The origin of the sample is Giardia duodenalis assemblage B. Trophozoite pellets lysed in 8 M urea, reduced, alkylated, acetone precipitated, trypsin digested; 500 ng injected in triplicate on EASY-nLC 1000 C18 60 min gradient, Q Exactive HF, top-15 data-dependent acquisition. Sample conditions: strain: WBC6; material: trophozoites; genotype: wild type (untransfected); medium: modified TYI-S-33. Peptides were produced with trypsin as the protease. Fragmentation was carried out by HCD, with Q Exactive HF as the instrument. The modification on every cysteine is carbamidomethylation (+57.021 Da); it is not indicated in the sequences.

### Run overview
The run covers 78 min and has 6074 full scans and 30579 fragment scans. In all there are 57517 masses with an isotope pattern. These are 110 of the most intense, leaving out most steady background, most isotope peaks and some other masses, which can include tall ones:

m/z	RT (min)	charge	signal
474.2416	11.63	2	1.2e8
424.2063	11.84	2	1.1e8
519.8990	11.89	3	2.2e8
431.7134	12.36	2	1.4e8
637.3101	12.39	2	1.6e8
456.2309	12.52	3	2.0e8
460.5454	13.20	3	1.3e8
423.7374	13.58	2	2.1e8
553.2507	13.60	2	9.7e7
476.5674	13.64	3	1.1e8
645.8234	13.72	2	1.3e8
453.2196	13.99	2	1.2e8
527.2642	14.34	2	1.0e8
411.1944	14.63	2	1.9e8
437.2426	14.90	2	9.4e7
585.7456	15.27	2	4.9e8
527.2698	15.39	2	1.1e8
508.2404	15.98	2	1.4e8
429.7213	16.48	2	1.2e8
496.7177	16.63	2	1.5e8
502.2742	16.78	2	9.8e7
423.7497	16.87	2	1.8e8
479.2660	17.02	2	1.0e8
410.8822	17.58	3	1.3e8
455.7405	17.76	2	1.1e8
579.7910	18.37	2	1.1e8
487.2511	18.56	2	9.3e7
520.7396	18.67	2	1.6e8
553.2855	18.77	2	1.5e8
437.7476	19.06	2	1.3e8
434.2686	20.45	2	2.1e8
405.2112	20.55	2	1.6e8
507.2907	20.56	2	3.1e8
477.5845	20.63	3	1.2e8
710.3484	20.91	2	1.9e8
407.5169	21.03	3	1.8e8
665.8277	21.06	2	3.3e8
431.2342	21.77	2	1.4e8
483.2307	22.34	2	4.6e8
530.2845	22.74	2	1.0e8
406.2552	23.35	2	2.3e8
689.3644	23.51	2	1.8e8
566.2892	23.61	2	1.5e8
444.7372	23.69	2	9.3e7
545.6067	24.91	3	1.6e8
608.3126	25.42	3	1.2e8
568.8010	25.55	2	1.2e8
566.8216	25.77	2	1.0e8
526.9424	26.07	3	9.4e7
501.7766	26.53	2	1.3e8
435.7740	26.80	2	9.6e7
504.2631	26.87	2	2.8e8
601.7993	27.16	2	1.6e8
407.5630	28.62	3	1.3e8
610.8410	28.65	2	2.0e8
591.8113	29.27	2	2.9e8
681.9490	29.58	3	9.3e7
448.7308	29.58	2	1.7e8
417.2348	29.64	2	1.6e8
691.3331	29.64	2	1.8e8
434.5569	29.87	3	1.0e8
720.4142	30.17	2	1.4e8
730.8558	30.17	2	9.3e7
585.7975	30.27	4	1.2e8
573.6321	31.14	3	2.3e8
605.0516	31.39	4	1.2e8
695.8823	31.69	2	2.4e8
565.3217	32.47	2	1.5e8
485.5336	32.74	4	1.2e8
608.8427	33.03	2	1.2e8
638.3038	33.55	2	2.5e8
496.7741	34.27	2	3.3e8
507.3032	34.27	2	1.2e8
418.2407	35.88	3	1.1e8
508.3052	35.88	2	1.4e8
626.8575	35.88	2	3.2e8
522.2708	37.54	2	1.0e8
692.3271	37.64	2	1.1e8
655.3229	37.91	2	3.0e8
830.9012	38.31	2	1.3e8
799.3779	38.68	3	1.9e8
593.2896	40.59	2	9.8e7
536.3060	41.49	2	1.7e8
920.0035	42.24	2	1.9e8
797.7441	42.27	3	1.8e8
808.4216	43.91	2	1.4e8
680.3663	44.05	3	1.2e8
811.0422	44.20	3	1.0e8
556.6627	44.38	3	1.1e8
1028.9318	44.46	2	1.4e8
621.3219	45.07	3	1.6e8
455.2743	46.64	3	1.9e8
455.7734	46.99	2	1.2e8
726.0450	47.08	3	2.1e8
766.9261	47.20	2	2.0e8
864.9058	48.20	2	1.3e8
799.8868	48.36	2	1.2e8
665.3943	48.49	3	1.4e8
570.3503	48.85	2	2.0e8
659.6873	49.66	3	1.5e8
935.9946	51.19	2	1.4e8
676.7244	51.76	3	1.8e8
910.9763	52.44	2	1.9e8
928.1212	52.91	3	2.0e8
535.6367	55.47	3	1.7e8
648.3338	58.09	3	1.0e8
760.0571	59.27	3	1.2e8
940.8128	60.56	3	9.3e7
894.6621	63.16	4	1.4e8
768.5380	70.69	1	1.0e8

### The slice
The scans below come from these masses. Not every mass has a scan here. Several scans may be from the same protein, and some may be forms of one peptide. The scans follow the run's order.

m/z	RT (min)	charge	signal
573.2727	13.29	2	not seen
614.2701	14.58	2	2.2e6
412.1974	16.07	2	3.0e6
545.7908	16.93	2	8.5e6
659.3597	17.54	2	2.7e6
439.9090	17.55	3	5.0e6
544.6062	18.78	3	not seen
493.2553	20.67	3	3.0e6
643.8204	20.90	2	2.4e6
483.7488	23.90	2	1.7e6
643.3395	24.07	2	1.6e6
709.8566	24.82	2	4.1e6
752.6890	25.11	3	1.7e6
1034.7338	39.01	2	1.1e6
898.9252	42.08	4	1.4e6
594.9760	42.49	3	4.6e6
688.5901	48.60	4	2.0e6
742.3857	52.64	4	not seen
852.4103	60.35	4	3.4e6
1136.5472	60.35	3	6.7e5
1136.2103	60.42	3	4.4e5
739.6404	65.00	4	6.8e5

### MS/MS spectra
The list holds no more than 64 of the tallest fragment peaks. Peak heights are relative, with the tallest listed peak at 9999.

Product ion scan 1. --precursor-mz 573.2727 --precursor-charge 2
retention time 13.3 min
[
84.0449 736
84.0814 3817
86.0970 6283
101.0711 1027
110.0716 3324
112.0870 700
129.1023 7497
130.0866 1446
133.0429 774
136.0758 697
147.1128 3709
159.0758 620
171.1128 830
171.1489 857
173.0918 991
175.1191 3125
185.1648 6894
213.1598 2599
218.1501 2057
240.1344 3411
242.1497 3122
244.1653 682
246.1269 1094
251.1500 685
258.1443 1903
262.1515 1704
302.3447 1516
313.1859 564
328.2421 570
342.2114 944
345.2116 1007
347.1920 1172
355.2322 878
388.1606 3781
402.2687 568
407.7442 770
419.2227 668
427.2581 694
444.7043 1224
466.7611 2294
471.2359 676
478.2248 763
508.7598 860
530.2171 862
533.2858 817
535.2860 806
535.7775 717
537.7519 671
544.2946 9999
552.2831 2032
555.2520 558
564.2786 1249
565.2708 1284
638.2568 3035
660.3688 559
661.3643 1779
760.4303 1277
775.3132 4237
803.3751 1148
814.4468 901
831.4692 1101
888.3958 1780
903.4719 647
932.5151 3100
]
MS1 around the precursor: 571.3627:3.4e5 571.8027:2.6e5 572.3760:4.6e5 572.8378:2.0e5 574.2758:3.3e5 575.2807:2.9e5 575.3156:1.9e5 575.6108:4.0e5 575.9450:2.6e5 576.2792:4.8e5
Candidate sequences:
  ASVLHCSESR, probability 0.99
Ions assigned: 86.0970 [immonium L/I] | 775.3132 [y6+] | 388.1606 [y6++] | 240.1344 [b3-H2O+] | 110.0716 [immonium H] | 175.1191 [y1+] | 638.2568 [y5+] | 258.1443 [b3+] | 888.3958 [y7+] | 262.1515 [y2+] | 444.7043 [y7++] | 133.0429 [immonium C(cam)] | 478.2248 [y4+] | 84.0449 [immonium E-H2O] | 112.0870 [immonium R-NH3] | 537.7519 [y9++] | 159.0758 [b2+]

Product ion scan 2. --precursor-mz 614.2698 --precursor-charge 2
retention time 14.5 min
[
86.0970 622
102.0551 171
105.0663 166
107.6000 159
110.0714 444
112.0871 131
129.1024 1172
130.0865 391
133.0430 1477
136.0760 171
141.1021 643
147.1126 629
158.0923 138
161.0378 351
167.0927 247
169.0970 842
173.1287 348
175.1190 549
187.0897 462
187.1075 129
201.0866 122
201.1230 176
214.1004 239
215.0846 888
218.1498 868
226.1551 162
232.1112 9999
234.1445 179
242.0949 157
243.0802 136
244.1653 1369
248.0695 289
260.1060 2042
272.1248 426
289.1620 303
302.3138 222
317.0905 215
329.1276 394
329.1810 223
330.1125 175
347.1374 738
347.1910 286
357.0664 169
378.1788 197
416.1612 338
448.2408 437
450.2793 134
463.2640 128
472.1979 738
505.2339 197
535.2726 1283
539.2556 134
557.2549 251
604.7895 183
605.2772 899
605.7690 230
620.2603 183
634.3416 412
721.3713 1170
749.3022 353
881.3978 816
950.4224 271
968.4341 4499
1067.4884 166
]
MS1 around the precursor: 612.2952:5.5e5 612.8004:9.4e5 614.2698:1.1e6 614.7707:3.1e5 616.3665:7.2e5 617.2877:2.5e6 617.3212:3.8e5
Candidate sequences:
  CVSCSVSTEAK, probability 0.99
Ions assigned: 232.1112 [a2+] | 968.4341 [y9+] | 260.1060 [b2+] | 133.0430 [a1+] | 535.2726 [y5+] | 129.1024 [y1-H2O+] | 721.3713 [y7+] | 218.1498 [y2+] | 169.0970 [int. VS-H2O] | 881.3978 [y8+] | 347.1374 [b3+] | 147.1126 [y1+] | 448.2408 [y4+] | 634.3416 [y6+] | 329.1276 [b3-H2O+] | 130.0865 [y1-NH3+] | 248.0695 [int. SC] | 347.1910 [y3+] | 950.4224 [y9-H2O+] | 329.1810 [y3-H2O+] | 201.1230 [y2-NH3+] | 102.0551 [immonium E] | 242.0949 [b2-H2O+] | 187.1075 [int. VS] | 201.0866 [int. EA]

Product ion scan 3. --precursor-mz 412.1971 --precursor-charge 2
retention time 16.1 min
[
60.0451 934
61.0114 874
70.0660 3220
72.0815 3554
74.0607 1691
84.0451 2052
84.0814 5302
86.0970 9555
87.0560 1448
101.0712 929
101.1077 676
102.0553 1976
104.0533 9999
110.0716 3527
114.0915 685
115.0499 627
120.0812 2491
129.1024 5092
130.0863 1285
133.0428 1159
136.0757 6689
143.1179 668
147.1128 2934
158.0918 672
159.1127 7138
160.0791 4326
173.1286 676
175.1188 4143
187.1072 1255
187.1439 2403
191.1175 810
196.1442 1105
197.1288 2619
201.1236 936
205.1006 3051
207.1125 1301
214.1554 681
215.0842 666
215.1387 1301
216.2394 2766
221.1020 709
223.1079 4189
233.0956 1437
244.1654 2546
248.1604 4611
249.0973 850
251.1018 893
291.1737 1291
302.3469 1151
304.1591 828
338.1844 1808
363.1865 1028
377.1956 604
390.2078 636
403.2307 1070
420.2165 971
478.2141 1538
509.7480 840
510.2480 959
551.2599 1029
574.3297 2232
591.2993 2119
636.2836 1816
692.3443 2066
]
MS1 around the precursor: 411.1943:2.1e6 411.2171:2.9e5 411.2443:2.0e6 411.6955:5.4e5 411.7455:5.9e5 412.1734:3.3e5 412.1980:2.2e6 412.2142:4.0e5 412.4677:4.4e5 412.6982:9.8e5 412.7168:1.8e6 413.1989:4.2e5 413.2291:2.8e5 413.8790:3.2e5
Candidate sequences:
  MTLDDTK, probability 0.99
Ions assigned: 104.0533 [immonium M] | 86.0970 [immonium L/I] | 84.0814 [immonium K-NH3] | 129.1024 [y1-H2O+] | 248.1604 [y2+] | 205.1006 [a2+] | 147.1128 [y1+] | 591.2993 [y5+] | 692.3443 [y6+] | 74.0607 [immonium T] | 478.2141 [y4+] | 233.0956 [b2+] | 130.0863 [y1-NH3+] | 363.1865 [y3+] | 101.1077 [immonium K] | 215.0842 [b2-H2O+]

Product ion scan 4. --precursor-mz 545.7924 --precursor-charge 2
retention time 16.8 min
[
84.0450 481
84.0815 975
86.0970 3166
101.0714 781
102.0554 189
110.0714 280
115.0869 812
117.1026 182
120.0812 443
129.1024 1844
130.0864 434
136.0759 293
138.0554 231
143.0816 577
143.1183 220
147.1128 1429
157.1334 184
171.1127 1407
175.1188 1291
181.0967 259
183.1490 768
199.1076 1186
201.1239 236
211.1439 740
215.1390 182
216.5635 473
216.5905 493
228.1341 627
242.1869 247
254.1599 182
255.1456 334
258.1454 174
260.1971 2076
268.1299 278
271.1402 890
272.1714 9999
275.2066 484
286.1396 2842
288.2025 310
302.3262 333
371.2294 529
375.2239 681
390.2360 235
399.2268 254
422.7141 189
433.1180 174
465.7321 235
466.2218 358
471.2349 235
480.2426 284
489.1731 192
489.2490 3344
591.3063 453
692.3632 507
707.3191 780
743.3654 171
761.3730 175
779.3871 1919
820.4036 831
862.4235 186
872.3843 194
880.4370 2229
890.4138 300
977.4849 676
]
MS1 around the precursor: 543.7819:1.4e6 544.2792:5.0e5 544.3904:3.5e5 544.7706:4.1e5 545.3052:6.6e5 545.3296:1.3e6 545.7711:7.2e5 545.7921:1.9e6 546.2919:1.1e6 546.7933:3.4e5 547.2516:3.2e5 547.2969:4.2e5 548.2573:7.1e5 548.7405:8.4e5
Candidate sequences:
  IPTSTSTVER, probability 0.99
Ions assigned: 489.2490 [y9++] | 86.0970 [immonium L/I] | 286.1396 [int. PTS] | 880.4370 [y8+] | 779.3871 [y7+] | 175.1188 [y1+] | 183.1490 [a2+] | 211.1439 [b2+] | 977.4849 [y9+] | 371.2294 [a4+] | 692.3632 [y6+] | 84.0450 [immonium E-H2O] | 591.3063 [y5+] | 480.2426 [y9-H2O++] | 268.1299 [int. PTS-H2O] | 399.2268 [b4+] | 102.0554 [immonium E] | 862.4235 [y8-H2O+] | 761.3730 [y7-H2O+]

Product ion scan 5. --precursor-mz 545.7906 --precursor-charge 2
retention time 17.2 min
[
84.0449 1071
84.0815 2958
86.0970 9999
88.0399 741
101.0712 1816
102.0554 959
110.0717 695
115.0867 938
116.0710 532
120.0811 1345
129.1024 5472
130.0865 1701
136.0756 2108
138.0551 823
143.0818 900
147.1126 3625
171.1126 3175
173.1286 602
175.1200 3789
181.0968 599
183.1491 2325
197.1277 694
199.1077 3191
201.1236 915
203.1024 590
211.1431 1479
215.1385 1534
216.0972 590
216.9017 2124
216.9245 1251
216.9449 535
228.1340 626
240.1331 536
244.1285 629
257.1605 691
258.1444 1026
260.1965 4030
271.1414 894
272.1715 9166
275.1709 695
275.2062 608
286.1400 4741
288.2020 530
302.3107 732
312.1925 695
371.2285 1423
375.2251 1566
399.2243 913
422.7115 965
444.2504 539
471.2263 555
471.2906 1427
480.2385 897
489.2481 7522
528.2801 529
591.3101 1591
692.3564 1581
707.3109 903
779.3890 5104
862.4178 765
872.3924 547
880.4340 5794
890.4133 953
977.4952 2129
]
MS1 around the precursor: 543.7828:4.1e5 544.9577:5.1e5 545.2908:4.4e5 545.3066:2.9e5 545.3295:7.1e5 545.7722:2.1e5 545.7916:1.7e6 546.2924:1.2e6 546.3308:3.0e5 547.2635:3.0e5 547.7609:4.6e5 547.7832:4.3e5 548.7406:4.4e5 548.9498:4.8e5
Same precursor as scan 4 and at about the same time. Shared peaks include scan 4's b4+, y1+, y5+, y6+, y7+, y8+, y9+ and y9++.
Candidate sequences:
  IPTSTSTVER, probability 0.99
Ions assigned: 86.0970 [immonium L/I] | 489.2481 [y9++] | 880.4340 [y8+] | 779.3890 [y7+] | 286.1400 [int. PTS] | 175.1200 [y1+] | 183.1491 [a2+] | 977.4952 [y9+] | 591.3101 [y5+] | 692.3564 [y6+] | 211.1431 [b2+] | 371.2285 [a4+] | 84.0449 [immonium E-H2O] | 102.0554 [immonium E] | 399.2243 [b4+] | 480.2385 [y9-H2O++] | 862.4178 [y8-H2O+] | 312.1925 [b3+]

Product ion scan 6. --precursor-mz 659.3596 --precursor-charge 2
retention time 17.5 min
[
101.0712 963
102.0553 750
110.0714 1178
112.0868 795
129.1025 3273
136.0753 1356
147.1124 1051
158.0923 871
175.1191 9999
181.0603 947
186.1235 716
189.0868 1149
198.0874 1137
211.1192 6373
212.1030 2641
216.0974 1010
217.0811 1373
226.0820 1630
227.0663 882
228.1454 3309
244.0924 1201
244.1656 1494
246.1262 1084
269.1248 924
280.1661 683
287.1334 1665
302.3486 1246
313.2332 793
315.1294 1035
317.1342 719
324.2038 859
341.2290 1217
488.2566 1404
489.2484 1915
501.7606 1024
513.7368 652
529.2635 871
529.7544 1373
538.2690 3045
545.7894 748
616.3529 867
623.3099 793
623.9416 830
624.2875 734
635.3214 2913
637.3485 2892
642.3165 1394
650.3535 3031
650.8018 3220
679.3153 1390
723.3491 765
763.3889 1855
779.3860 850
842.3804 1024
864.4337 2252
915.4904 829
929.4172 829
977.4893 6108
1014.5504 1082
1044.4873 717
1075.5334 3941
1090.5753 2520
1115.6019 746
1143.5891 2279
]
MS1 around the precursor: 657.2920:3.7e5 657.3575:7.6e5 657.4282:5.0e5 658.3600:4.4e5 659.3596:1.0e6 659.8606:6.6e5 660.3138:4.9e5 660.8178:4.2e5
Compared with scan 4, the neutral mass is about 227.13 Da heavier. The peaks in common include that scan's y1+, y7+, y9+ and y9++.
Candidate sequences:
  ARIPTSTSTVER, probability 0.99
Ions assigned: 175.1191 [y1+] | 211.1192 [b2-NH3+] | 977.4893 [y9+] | 228.1454 [b2+] | 650.3535 [prec-H2O++] | 1090.5753 [y10+] | 1143.5891 [b11+] | 489.2484 [y9++] | 287.1334 [y2-NH3+] | 341.2290 [b3+] | 189.0868 [int. TS] | 1014.5504 [b10+] | 158.0923 [y1-NH3+] | 324.2038 [b3-NH3+] | 779.3860 [y7+] | 915.4904 [b9+] | 112.0868 [immonium R-NH3] | 313.2332 [a3+] | 102.0553 [immonium E] | 545.7894 [y10++] | 1115.6019 [a11+]
Looks chimeric with: QDPNTQFNQAR, 2+, precursor 659.81. Ions: 244.0924 [b2+] | 488.2566 [y4+] | 635.3214 [y5+] | 763.3889 [y6+] | 864.4337 [y7+] | 1075.5334 [y9+]

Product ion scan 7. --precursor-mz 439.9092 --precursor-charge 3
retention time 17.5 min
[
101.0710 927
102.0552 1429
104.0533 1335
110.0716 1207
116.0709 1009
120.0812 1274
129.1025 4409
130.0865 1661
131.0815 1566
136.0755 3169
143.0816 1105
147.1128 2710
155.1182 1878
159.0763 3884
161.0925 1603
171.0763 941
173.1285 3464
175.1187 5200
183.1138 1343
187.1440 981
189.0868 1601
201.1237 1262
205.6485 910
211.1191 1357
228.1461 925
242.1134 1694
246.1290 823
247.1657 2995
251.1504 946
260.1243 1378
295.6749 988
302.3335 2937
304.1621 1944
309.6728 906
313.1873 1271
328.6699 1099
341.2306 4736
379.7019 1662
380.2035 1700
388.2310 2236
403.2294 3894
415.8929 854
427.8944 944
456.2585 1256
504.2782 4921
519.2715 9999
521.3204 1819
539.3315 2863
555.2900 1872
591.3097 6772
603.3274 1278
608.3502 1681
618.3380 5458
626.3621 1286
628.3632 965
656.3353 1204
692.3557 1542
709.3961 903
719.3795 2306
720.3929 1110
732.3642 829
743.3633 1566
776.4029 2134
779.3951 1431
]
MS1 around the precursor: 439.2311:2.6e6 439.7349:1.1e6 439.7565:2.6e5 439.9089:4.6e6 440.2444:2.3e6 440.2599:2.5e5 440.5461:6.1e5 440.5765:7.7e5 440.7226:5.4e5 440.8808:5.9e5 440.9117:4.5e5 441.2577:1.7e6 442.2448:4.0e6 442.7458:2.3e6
The same neutral mass as scan 6, at another charge and at about the same time. Recurring here: that scan's b2+, b3+, y1+ and y7+.
Candidate sequences:
  ARIPTSTSTVER, probability 0.99
Ions assigned: 591.3097 [y5+] | 175.1187 [y1+] | 504.2782 [y4+] | 341.2306 [b3+] | 403.2294 [y3+] | 539.3315 [b5+] | 304.1621 [y2+] | 521.3204 [b5-H2O+] | 608.3502 [b6-H2O+] | 692.3557 [y6+] | 779.3951 [y7+] | 102.0552 [immonium E] | 211.1191 [b2-NH3+] | 626.3621 [b6+] | 228.1461 [b2+] | 709.3961 [b7-H2O+]
Looks chimeric with: TGTVMNVR, 2+, precursor 439.23. Ions: 159.0763 [b2+] | 260.1243 [b3+] | 388.2310 [y3+] | 519.2715 [y4+] | 618.3380 [y5+]

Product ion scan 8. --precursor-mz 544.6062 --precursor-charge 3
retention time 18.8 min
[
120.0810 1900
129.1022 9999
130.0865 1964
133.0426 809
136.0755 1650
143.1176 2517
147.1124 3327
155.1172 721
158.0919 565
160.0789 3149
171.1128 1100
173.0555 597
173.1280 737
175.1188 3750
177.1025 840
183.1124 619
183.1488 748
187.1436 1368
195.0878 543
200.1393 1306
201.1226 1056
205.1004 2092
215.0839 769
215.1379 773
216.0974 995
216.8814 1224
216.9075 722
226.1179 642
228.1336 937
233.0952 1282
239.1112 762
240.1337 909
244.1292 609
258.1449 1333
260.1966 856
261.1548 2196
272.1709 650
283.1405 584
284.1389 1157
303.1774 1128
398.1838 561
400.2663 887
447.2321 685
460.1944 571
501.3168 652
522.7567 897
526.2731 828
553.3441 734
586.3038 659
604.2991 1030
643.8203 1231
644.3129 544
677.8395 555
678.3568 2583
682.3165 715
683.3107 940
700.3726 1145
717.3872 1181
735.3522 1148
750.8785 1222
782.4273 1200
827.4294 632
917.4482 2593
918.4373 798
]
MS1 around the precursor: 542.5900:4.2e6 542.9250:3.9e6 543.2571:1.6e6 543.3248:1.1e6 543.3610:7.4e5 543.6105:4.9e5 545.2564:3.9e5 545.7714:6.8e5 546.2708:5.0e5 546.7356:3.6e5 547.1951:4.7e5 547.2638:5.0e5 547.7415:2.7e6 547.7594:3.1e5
Candidate sequences:
  MTLDDTKNHTSQLK, probability 0.99
Ions assigned: 129.1022 [y1-H2O+] | 147.1124 [y1+] | 205.1004 [a2+] | 130.0865 [y1-NH3+] | 233.0952 [b2+] | 643.8203 [y11++] | 750.8785 [y13++] | 700.3726 [y12++] | 260.1966 [y2+] | 215.0839 [b2-H2O+] | 586.3038 [y10++] | 827.4294 [y7+]

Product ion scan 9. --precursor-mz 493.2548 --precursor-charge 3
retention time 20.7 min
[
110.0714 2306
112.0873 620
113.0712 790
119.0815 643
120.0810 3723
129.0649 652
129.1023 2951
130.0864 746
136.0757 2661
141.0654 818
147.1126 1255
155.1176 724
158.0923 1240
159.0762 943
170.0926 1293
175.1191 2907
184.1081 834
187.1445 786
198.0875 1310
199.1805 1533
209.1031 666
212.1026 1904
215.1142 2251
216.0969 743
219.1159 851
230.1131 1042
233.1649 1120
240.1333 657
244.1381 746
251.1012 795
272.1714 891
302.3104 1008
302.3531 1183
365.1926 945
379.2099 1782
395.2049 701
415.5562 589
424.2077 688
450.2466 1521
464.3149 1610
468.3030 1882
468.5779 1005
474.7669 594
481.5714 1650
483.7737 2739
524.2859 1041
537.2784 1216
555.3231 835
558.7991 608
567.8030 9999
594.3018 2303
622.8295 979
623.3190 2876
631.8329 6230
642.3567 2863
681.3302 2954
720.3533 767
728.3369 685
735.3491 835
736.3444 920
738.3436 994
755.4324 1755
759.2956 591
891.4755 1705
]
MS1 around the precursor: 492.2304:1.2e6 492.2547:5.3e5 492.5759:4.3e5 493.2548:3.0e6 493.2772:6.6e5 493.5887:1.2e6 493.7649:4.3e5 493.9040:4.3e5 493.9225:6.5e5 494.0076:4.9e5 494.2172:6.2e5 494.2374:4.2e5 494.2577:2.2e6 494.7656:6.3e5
Candidate sequences:
  GGTQSRPLSGSAFGR, probability 0.99
Ions assigned: 567.8030 [y11++] | 631.8329 [y12++] | 120.0810 [immonium F] | 681.3302 [y7+] | 175.1191 [y1+] | 623.3190 [y12-NH3++] | 594.3018 [y6+] | 215.1142 [y2-NH3+] | 212.1026 [int. TQ-H2O] | 379.2099 [y3+] | 891.4755 [y9+] | 450.2466 [y4+] | 198.0875 [b3-H2O+] | 158.0923 [y1-NH3+] | 537.2784 [y5+] | 230.1131 [int. TQ] | 524.2859 [y10++] | 622.8295 [y12-H2O++] | 159.0762 [int. GT] | 141.0654 [int. GT-H2O] | 216.0969 [b3+] | 112.0873 [immonium R-NH3] | 558.7991 [y11-H2O++]

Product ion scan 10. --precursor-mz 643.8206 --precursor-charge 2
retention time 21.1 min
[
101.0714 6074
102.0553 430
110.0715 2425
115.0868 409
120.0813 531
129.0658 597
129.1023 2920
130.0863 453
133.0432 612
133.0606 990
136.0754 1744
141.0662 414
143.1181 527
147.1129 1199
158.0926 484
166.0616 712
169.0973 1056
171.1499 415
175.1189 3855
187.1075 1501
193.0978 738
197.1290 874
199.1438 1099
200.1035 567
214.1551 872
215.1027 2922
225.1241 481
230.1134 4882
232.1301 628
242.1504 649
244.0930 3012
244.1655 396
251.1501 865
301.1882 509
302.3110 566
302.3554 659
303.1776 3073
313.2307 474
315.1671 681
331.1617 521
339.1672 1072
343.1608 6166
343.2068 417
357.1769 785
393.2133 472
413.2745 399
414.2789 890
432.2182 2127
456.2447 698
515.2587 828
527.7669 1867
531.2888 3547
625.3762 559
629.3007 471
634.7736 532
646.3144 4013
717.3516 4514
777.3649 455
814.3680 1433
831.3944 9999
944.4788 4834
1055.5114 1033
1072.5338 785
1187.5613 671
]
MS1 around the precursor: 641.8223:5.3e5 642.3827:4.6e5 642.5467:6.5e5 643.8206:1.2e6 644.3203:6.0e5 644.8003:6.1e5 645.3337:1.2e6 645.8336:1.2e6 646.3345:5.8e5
Candidate sequences:
  VDQLNADVEQR, probability 0.99
Ions assigned: 831.3944 [y7+] | 343.1608 [b3+] | 101.0714 [immonium Q] | 944.4788 [y8+] | 717.3516 [y6+] | 646.3144 [y5+] | 175.1189 [y1+] | 531.2888 [y4+] | 303.1776 [y2+] | 244.0930 [int. DQ] | 215.1027 [b2+] | 432.2182 [y3+] | 527.7669 [y9-H2O++] | 187.1075 [a2+] | 814.3680 [y7-NH3+] | 1055.5114 [y9-NH3+] | 214.1551 [int. QL-CO] | 357.1769 [int. DQL] | 1072.5338 [y9+] | 456.2447 [b4+] | 315.1671 [a3+] | 1187.5613 [y10+] | 242.1504 [int. QL] | 158.0926 [y1-NH3+] | 102.0553 [immonium E]

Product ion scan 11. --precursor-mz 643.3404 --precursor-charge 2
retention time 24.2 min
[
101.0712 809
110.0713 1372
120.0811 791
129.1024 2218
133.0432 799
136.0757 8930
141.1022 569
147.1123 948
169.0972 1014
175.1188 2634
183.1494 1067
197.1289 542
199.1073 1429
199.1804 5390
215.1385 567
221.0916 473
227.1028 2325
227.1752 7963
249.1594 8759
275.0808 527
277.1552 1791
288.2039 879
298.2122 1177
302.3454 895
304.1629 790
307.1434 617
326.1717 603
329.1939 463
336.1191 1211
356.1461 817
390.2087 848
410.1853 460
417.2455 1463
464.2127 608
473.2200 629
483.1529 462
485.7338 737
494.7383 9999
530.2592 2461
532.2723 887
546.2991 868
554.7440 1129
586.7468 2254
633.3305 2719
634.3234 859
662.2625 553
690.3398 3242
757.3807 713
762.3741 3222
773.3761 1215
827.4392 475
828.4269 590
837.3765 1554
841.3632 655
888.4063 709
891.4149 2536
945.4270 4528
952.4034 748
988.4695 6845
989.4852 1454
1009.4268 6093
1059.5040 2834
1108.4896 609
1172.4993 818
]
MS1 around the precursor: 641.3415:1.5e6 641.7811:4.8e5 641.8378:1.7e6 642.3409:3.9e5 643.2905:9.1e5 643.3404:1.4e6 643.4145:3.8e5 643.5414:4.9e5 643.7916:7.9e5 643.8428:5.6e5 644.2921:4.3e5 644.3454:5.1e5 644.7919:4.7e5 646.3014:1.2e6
Candidate sequences:
  LLAPEESGVTNR, probability 0.99
Ions assigned: 494.7383 [y9++] | 227.1752 [b2+] | 988.4695 [y9+] | 199.1804 [a2+] | 762.3741 [y7+] | 1059.5040 [y10+] | 633.3305 [y6+] | 175.1188 [y1+] | 891.4149 [y8+] | 530.2592 [y10++] | 227.1028 [int. PE] | 199.1073 [int. PE-CO] | 298.2122 [b3+] | 169.0972 [int. AP] | 546.2991 [y5+] | 390.2087 [y3+] | 356.1461 [int. PEE] | 485.7338 [y9-H2O++] | 141.1022 [int. AP-CO]
Looks chimeric with: IYGDM[Oxidation]GTDIER, 2+, precursor 643.29. Ions: 277.1552 [b2+] | 304.1629 [y2+] | 417.2455 [y3+] | 532.2723 [y4+] | 690.3398 [y6+] | 837.3765 [y7+] | 952.4034 [y8+] | 1009.4268 [y9+]

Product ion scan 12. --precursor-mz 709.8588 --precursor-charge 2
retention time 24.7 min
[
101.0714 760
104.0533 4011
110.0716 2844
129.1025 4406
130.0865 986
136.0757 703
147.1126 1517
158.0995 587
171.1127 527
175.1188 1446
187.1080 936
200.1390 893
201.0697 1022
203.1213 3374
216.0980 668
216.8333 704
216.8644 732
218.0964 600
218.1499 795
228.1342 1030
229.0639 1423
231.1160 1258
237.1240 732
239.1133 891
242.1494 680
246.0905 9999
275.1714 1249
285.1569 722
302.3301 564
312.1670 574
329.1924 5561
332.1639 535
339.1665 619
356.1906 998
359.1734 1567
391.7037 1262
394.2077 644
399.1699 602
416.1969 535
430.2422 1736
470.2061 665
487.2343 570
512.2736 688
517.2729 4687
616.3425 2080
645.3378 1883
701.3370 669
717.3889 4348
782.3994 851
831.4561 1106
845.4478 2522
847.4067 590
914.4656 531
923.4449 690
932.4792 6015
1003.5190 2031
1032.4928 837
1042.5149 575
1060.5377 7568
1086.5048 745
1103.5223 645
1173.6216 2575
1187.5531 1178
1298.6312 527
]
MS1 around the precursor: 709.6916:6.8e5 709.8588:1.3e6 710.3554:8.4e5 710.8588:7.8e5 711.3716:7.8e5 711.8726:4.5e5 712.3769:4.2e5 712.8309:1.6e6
Candidate sequences:
  MNLGASQTVSTPGR, probability 0.99
Ions assigned: 246.0905 [b2+] | 1060.5377 [y11+] | 932.4792 [y9+] | 329.1924 [y3+] | 517.2729 [y5+] | 717.3889 [y7+] | 104.0533 [immonium M] | 1173.6216 [y12+] | 845.4478 [y8+] | 616.3425 [y6+] | 1003.5190 [y10+] | 430.2422 [y4+] | 359.1734 [b3+] | 175.1188 [y1+] | 229.0639 [b2-NH3+] | 228.1342 [int. NL] | 356.1906 [int. NLGA] | 187.1080 [int. VS] | 200.1390 [int. NL-CO] | 101.0714 [immonium Q] | 285.1569 [int. NLG] | 242.1494 [int. LGA] | 701.3370 [prec-NH3++] | 216.0980 [int. SQ] | 470.2061 [b5-NH3+] | 399.1699 [b4-NH3+] | 218.0964 [a2+] | 312.1670 [y3-NH3+] | 487.2343 [b5+] | 416.1969 [b4+] | 914.4656 [y9-H2O+] | 171.1127 [int. LG]
Looks chimeric with: MVTYDEGEKFAK, 2+, precursor 709.34. Ions: 147.1126 [y1+] | 218.1499 [y2+] | 231.1160 [b2+] | 332.1639 [b3+] | 923.4449 [y8+] | 1086.5048 [y9+] | 1187.5531 [y10+]

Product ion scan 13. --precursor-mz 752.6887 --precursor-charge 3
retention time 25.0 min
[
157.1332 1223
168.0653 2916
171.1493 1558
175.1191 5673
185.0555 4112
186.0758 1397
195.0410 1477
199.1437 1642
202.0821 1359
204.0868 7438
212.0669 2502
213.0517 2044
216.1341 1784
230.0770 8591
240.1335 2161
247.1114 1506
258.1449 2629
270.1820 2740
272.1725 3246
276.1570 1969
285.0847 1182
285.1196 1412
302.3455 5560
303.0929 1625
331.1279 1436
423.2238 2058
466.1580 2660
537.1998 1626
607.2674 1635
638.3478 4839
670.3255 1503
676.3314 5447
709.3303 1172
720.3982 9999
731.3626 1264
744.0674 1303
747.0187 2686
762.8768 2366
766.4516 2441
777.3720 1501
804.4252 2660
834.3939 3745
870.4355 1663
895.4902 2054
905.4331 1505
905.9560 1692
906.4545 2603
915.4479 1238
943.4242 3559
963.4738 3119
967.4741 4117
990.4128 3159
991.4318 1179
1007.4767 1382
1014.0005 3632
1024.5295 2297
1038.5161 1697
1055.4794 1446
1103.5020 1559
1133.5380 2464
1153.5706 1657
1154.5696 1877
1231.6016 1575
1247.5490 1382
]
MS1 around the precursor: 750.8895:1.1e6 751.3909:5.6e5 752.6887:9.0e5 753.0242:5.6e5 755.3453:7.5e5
Candidate sequences: no reliable match

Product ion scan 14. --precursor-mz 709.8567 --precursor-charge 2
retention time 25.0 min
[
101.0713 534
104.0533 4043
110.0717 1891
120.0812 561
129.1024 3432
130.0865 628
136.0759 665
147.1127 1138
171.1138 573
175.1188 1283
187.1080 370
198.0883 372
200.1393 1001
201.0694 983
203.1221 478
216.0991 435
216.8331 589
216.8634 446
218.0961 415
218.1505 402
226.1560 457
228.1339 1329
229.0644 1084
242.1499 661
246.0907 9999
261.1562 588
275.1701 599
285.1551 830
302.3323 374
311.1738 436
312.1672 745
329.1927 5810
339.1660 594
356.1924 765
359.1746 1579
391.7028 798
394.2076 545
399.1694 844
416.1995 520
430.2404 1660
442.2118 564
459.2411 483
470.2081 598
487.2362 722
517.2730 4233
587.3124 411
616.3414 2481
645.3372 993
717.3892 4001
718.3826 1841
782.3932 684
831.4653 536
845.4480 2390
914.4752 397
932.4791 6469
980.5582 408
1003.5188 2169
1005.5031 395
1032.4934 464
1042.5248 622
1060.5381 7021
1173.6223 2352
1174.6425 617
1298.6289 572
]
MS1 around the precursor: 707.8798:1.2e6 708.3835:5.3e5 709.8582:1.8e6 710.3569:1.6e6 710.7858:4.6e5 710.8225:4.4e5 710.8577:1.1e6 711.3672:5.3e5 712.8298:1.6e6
Same precursor as scan 12 and at about the same time. The peaks in common include that scan's y5+, y6+, y7+, y8+, y9+, y10+, y11+ and y12+.
Candidate sequences:
  MNLGASQTVSTPGR, probability 0.99
Ions assigned: 246.0907 [b2+] | 1060.5381 [y11+] | 932.4791 [y9+] | 329.1927 [y3+] | 517.2730 [y5+] | 104.0533 [immonium M] | 717.3892 [y7+] | 616.3414 [y6+] | 845.4480 [y8+] | 1173.6223 [y12+] | 1003.5188 [y10+] | 430.2404 [y4+] | 359.1746 [b3+] | 228.1339 [int. NL] | 175.1188 [y1+] | 229.0644 [b2-NH3+] | 200.1393 [int. NL-CO] | 399.1694 [b4-NH3+] | 285.1551 [int. NLG] | 356.1924 [int. NLGA] | 312.1672 [y3-NH3+] | 487.2362 [b5+] | 242.1499 [int. LGA] | 1042.5248 [y11-H2O+] | 470.2081 [b5-NH3+] | 171.1138 [int. LG] | 101.0713 [immonium Q] | 416.1995 [b4+] | 459.2411 [a5+] | 216.0991 [int. SQ] | 218.0961 [a2+] | 587.3124 [y12++] | 914.4752 [y9-H2O+] | 198.0883 [int. SQ-H2O] | 187.1080 [int. VS]

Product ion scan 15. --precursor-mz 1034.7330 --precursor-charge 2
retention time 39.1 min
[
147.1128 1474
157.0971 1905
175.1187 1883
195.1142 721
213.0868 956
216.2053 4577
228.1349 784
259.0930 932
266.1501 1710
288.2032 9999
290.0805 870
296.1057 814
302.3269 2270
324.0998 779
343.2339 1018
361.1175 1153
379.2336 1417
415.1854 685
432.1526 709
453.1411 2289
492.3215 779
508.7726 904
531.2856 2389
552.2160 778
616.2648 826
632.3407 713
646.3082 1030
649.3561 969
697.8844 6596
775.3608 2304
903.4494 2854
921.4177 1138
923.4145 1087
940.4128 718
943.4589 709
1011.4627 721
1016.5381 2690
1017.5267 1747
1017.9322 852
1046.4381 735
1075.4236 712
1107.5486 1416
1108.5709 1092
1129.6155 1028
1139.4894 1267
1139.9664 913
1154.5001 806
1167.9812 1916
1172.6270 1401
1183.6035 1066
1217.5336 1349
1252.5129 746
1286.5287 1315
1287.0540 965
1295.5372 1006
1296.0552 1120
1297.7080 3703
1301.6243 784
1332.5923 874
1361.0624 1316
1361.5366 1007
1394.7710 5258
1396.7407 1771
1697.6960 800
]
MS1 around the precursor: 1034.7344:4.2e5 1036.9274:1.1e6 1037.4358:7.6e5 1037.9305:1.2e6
Candidate sequences: no peptide assigned

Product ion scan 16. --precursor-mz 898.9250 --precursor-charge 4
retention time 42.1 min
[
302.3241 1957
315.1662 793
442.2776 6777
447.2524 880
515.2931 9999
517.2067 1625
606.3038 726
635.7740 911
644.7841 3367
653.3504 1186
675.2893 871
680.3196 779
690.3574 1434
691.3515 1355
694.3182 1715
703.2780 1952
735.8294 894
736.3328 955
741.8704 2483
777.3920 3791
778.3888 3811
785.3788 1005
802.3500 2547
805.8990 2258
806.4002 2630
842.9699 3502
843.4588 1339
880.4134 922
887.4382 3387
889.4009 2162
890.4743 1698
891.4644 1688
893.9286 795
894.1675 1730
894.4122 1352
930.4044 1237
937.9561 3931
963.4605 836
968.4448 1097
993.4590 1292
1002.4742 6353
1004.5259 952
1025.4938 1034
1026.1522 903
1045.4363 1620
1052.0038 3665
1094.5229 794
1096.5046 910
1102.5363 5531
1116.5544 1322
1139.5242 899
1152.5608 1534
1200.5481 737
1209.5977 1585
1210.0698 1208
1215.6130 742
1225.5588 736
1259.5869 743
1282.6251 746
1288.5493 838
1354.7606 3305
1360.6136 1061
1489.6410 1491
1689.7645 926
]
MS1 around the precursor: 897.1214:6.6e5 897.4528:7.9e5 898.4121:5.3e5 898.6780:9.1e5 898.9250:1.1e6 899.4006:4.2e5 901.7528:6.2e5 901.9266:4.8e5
Candidate sequences:
  YSEHWVQDKDVTVETYQGFVETYRDPSGVR with an M+2 precursor, probability 0.99
Ions assigned: 515.2931 [y5+] | 1002.4742 [y17++] | 1102.5363 [y19++] | 937.9561 [y16++] | 1052.0038 [y18++] | 887.4382 [y15++] | 644.7841 [b10++] | 806.4002 [y14++ 13C] | 802.3500 [b6+] | 741.8704 [y13++] | 805.8990 [y14++] | 703.2780 [b5+] | 894.1675 [prec-NH3++++] | 694.3182 [b11++] | 517.2067 [b4+] | 1045.4363 [b8+] | 1209.5977 [y21++] | 894.4122 [prec-NH3++++ 13C] | 993.4590 [y17-H2O++] | 930.4044 [b7+] | 1025.4938 [y26+++] | 785.3788 [b13-H2O++] | 736.3328 [b12-NH3++] | 635.7740 [b10-H2O++] | 1026.1522 [b25+++] | 1139.5242 [b29+++] | 735.8294 [b12-H2O++] | 675.2893 [a5+] | 1288.5493 [b10+] | 963.4605 [y25+++] | 893.9286 [prec-H2O++++]

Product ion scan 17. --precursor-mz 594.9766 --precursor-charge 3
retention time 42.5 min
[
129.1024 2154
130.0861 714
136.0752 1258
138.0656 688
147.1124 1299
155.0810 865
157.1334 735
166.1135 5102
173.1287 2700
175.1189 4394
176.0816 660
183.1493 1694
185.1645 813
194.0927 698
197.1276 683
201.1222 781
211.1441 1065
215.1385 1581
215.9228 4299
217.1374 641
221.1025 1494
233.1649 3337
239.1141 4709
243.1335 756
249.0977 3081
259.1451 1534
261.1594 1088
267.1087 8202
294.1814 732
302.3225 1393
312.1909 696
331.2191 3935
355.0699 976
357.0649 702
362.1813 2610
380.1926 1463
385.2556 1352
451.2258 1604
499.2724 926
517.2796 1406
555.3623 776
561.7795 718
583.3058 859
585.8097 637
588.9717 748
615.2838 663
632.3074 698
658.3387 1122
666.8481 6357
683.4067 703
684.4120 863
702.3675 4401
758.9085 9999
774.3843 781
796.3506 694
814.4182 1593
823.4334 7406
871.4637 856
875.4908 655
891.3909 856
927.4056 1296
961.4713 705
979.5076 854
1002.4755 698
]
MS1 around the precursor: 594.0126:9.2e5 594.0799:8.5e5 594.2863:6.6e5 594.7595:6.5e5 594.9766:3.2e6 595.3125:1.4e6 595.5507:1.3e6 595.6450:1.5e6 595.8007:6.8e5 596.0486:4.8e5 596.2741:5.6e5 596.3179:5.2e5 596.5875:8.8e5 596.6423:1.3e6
Candidate sequences:
  HELAPLTLFEDADRR, probability 0.99
Ions assigned: 758.9085 [y13++] | 267.1087 [b2+] | 823.4334 [y14++] | 666.8481 [y11++] | 166.1135 [y2++] | 239.1141 [a2+] | 702.3675 [y12++] | 175.1189 [y1+] | 331.2191 [y2+] | 233.1649 [int. LF-CO] | 249.0977 [b2-H2O+] | 362.1813 [b3-H2O+] | 183.1493 [int. PL-CO] | 451.2258 [b4+] | 814.4182 [y14-H2O++] | 215.1385 [int. LT] | 259.1451 [y4++] | 380.1926 [b3+] | 517.2796 [y4+] | 658.3387 [y11-NH3++] | 261.1594 [int. LF] | 211.1441 [int. PL] | 499.2724 [y4-H2O+] | 891.3909 [y7-NH3+] | 243.1335 [int. EL] | 588.9717 [prec-H2O+++] | 294.1814 [int. PLT-H2O] | 561.7795 [y9++] | 632.3074 [y5+] | 312.1909 [int. PLT] | 197.1276 [int. LT-H2O] | 615.2838 [y5-NH3+] | 875.4908 [b8+]

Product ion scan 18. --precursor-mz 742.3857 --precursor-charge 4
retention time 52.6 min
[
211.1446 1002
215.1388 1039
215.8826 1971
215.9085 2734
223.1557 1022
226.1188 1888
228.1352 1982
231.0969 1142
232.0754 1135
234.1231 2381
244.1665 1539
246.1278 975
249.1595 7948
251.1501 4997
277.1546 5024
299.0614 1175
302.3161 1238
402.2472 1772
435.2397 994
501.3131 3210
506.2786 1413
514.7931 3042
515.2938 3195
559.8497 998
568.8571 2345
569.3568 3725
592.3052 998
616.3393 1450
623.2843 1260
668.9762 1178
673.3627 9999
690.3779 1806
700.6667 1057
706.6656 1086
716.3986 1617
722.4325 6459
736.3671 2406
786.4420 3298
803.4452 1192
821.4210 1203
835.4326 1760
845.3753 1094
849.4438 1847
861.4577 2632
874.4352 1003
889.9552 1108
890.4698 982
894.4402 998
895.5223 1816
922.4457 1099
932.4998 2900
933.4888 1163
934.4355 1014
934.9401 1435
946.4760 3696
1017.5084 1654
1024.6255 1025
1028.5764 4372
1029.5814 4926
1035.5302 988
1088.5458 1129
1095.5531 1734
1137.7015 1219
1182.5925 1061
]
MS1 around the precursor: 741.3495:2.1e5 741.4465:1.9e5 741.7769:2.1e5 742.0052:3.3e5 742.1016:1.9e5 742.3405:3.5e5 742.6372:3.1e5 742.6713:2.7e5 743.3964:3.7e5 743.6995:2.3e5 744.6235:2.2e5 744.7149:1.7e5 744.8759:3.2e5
Candidate sequences:
  IYINPVEHLVYTINNSYAGNALACKK with an M+1 precursor, probability 0.80
  IYIN[Deamidated]PVEHLVYTINNSYAGNALACKK, probability 0.10
Ions assigned, assuming the first: 673.3627 [y6-NH3+] | 249.1595 [a2+] | 277.1546 [b2+] | 932.4998 [y9+] | 861.4577 [y8+] | 1095.5531 [y10+] | 1017.5084 [b17++] | 506.2786 [y4+] | 821.4210 [y22+++] | 1182.5925 [y11+] | 894.4402 [y16++] | 435.2397 [y3+]

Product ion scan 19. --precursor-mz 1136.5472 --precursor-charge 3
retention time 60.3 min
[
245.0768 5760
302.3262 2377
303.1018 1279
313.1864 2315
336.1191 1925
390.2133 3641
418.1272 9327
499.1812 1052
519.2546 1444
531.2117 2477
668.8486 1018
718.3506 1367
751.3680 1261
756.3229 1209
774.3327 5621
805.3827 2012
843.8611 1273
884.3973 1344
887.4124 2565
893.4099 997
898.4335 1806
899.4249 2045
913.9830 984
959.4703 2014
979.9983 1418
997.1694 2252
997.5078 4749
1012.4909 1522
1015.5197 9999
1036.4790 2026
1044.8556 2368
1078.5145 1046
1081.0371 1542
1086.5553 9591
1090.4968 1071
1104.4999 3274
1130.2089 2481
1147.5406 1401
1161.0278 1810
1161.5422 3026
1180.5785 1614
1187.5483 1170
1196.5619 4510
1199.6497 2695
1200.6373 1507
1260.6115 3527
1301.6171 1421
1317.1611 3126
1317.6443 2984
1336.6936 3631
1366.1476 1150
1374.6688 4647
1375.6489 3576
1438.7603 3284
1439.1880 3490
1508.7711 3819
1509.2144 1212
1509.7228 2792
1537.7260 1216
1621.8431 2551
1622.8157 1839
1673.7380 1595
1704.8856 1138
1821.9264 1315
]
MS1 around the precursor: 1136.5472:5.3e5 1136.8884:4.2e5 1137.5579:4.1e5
Candidate sequences:
  MEDLK[Carbamyl]DICAQAMHTVLGDHIAPLSAQEGWK, probability 0.40
  [Carbamyl]-MEDLKDICAQAMHTVLGDHIAPLSAQEGWK, probability 0.10
Ions assigned, assuming the first: 1015.5197 [y9+] | 1086.5553 [y10+] | 245.0768 [int. ED] | 997.5078 [y9-H2O+] | 1374.6688 [y25++] | 1508.7711 [y14+] | 390.2133 [y3+] | 1336.6936 [y12+] | 1260.6115 [y23++] | 1317.1611 [y24++] | 1161.5422 [b20++] | 1509.7228 [b27++] | 1199.6497 [y11+] | 1621.8431 [y15+] | 1036.4790 [b18++] | 805.3827 [y7+] | 1180.5785 [y22++] | 1081.0371 [y20++] | 519.2546 [y4+] | 979.9983 [y18++] | 718.3506 [y6+] | 1821.9264 [y17+] | 1366.1476 [y25-NH3++] | 668.8486 [y12++]

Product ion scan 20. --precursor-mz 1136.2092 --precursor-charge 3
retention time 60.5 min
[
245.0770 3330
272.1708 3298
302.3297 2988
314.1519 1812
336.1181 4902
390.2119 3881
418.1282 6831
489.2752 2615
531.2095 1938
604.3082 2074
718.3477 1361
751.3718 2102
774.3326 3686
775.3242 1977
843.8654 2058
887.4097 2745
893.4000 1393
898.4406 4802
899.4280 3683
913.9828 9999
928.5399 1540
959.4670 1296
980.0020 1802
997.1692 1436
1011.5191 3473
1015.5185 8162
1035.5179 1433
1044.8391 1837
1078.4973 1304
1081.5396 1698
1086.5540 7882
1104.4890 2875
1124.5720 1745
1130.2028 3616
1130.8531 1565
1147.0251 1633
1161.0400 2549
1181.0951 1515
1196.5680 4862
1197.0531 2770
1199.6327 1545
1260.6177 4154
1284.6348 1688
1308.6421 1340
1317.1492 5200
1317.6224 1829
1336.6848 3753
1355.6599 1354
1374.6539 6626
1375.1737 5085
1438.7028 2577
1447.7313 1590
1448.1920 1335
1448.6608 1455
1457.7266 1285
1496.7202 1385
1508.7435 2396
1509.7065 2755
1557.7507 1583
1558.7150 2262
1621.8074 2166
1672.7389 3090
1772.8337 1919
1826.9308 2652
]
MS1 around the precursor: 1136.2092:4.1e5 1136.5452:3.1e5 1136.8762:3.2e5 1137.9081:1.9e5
Candidate sequences:
  [Acetyl]-MEDLKDICAQAMHTVLGDHIAPLSAQEGWK, probability 0.99
Ions assigned: 1015.5185 [y9+] | 1086.5540 [y10+] | 418.1282 [b3+] | 1374.6539 [y25++] | 1317.1492 [y24++] | 1196.5680 [b21++] | 1260.6177 [y23++] | 390.2119 [y3+] | 1336.6848 [y12+] | 774.3326 [b6+] | 1130.2028 [prec-H2O+++] | 245.0770 [int. ED] | 1104.4890 [b19++] | 887.4097 [b7+] | 1438.7028 [y26++] | 1161.0400 [b20++] | 1508.7435 [y14+] | 1621.8074 [y15+] | 843.8654 [b14++] | 531.2095 [b4+] | 980.0020 [y18++] | 1199.6327 [y11+] | 997.1692 [y27+++] | 893.4000 [b15++] | 718.3477 [y6+] | 1308.6421 [y24-NH3++]

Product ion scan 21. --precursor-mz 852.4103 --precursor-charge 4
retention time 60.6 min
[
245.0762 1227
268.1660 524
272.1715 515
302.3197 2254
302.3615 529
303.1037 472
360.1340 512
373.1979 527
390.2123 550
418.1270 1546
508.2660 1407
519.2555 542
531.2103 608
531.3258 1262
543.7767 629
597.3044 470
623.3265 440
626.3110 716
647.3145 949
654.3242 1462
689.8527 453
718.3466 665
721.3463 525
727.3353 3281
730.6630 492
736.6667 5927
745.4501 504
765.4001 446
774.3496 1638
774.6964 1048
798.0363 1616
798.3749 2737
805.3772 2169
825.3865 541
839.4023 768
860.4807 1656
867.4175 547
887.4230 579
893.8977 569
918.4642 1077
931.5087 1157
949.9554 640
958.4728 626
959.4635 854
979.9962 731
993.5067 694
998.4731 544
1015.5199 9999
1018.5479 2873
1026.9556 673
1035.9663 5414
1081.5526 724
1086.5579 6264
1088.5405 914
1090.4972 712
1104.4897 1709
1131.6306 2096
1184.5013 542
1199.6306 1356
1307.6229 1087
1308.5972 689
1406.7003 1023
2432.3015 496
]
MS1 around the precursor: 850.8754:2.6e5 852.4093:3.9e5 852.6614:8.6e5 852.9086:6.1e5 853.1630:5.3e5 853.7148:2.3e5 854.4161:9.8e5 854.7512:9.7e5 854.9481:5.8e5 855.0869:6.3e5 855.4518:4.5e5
The same neutral mass as scan 20, in a different charge state and at about the same time. Recurring here: that scan's b7+, b19++, y3+, y6+, y9+, y10+, y11+ and y18++.
Candidate sequences:
  [Acetyl]-MEDLKDICAQAMHTVLGDHIAPLSAQEGWK, probability 0.99
Ions assigned: 1015.5199 [y9+] | 1086.5579 [y10+] | 736.6667 [b19+++] | 1035.9663 [b18++] | 798.3749 [b21+++ 13C] | 805.3772 [y7+] | 1104.4897 [b19++] | 774.3496 [b20+++] | 798.0363 [b21+++] | 418.1270 [b3+] | 508.2660 [y9++] | 1199.6306 [y11+] | 245.0762 [int. ED] | 918.4642 [y8+] | 647.3145 [y5+] | 959.4635 [y26+++] | 979.9962 [y18++] | 626.3110 [int. PLSAQE] | 1026.9556 [b18-H2O++] | 718.3466 [y6+] | 949.9554 [b16++] | 543.7767 [y10++] | 531.2103 [b4+] | 887.4230 [b7+] | 390.2123 [y3+] | 519.2555 [y4+] | 360.1340 [int. CAQ] | 303.1037 [b2+]

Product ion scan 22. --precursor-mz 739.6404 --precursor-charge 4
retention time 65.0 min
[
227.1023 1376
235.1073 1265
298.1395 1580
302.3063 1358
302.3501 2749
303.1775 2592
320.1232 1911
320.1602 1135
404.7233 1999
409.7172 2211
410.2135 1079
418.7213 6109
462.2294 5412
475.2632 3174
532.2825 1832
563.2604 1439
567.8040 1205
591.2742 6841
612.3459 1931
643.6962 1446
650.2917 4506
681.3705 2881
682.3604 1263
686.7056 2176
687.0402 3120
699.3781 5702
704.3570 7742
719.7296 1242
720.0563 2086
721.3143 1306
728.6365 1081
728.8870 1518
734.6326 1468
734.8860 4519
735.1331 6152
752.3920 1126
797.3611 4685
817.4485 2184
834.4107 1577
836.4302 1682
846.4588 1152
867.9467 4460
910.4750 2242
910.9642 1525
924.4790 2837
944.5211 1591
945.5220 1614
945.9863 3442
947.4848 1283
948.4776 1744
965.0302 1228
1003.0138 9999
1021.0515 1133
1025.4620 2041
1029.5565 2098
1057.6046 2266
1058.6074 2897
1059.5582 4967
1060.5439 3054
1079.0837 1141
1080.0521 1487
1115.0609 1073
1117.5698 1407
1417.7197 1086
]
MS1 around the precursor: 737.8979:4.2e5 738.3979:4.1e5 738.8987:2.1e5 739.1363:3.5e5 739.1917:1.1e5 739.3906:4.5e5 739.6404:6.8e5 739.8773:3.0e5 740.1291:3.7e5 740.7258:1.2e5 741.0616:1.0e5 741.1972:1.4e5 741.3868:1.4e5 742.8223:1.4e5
Candidate sequences: not identified

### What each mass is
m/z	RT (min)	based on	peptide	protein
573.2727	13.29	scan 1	ASVLHCSESR	-
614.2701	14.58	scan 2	CVSCSVSTEAK	-
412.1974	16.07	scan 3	MTLDDTK	UVR domain-containing protein (A0A132NNK1)
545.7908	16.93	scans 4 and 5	IPTSTSTVER	UVR domain-containing protein (A0A132NNK1)
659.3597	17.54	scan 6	ARIPTSTSTVER	UVR domain-containing protein (A0A132NNK1)
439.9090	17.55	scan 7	ARIPTSTSTVER	UVR domain-containing protein (A0A132NNK1)
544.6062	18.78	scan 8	MTLDDTKNHTSQLK	UVR domain-containing protein (A0A132NNK1)
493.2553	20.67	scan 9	GGTQSRPLSGSAFGR	-
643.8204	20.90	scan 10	VDQLNADVEQR	-
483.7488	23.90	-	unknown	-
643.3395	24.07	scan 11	LLAPEESGVTNR	-
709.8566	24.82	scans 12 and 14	MNLGASQTVSTPGR	UVR domain-containing protein (A0A132NNK1)
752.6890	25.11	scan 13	unknown	-
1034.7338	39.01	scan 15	unknown	-
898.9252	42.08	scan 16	YSEHWVQDKDVTVETYQGFVETYRDPSGVR with an M+2 precursor	-
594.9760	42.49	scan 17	HELAPLTLFEDADRR	-
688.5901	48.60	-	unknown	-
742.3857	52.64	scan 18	IYINPVEHLVYTINNSYAGNALACKK with an M+1 precursor (uncertain)	-
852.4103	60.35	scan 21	[Acetyl]-MEDLKDICAQAMHTVLGDHIAPLSAQEGWK	-
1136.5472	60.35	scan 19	MEDLK[Carbamyl]DICAQAMHTVLGDHIAPLSAQEGWK (only a guess)	-
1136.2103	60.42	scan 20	[Acetyl]-MEDLKDICAQAMHTVLGDHIAPLSAQEGWK	-
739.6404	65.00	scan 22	unknown	-

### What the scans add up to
- Scans 3, 4, 5, 6, 7, 8, 12 and 14: 5 peptides of UVR domain-containing protein (QR46_4358, A0A132NNK1). These scans cover residues 236-249, 306-317 and 340-353 of its 367 residues.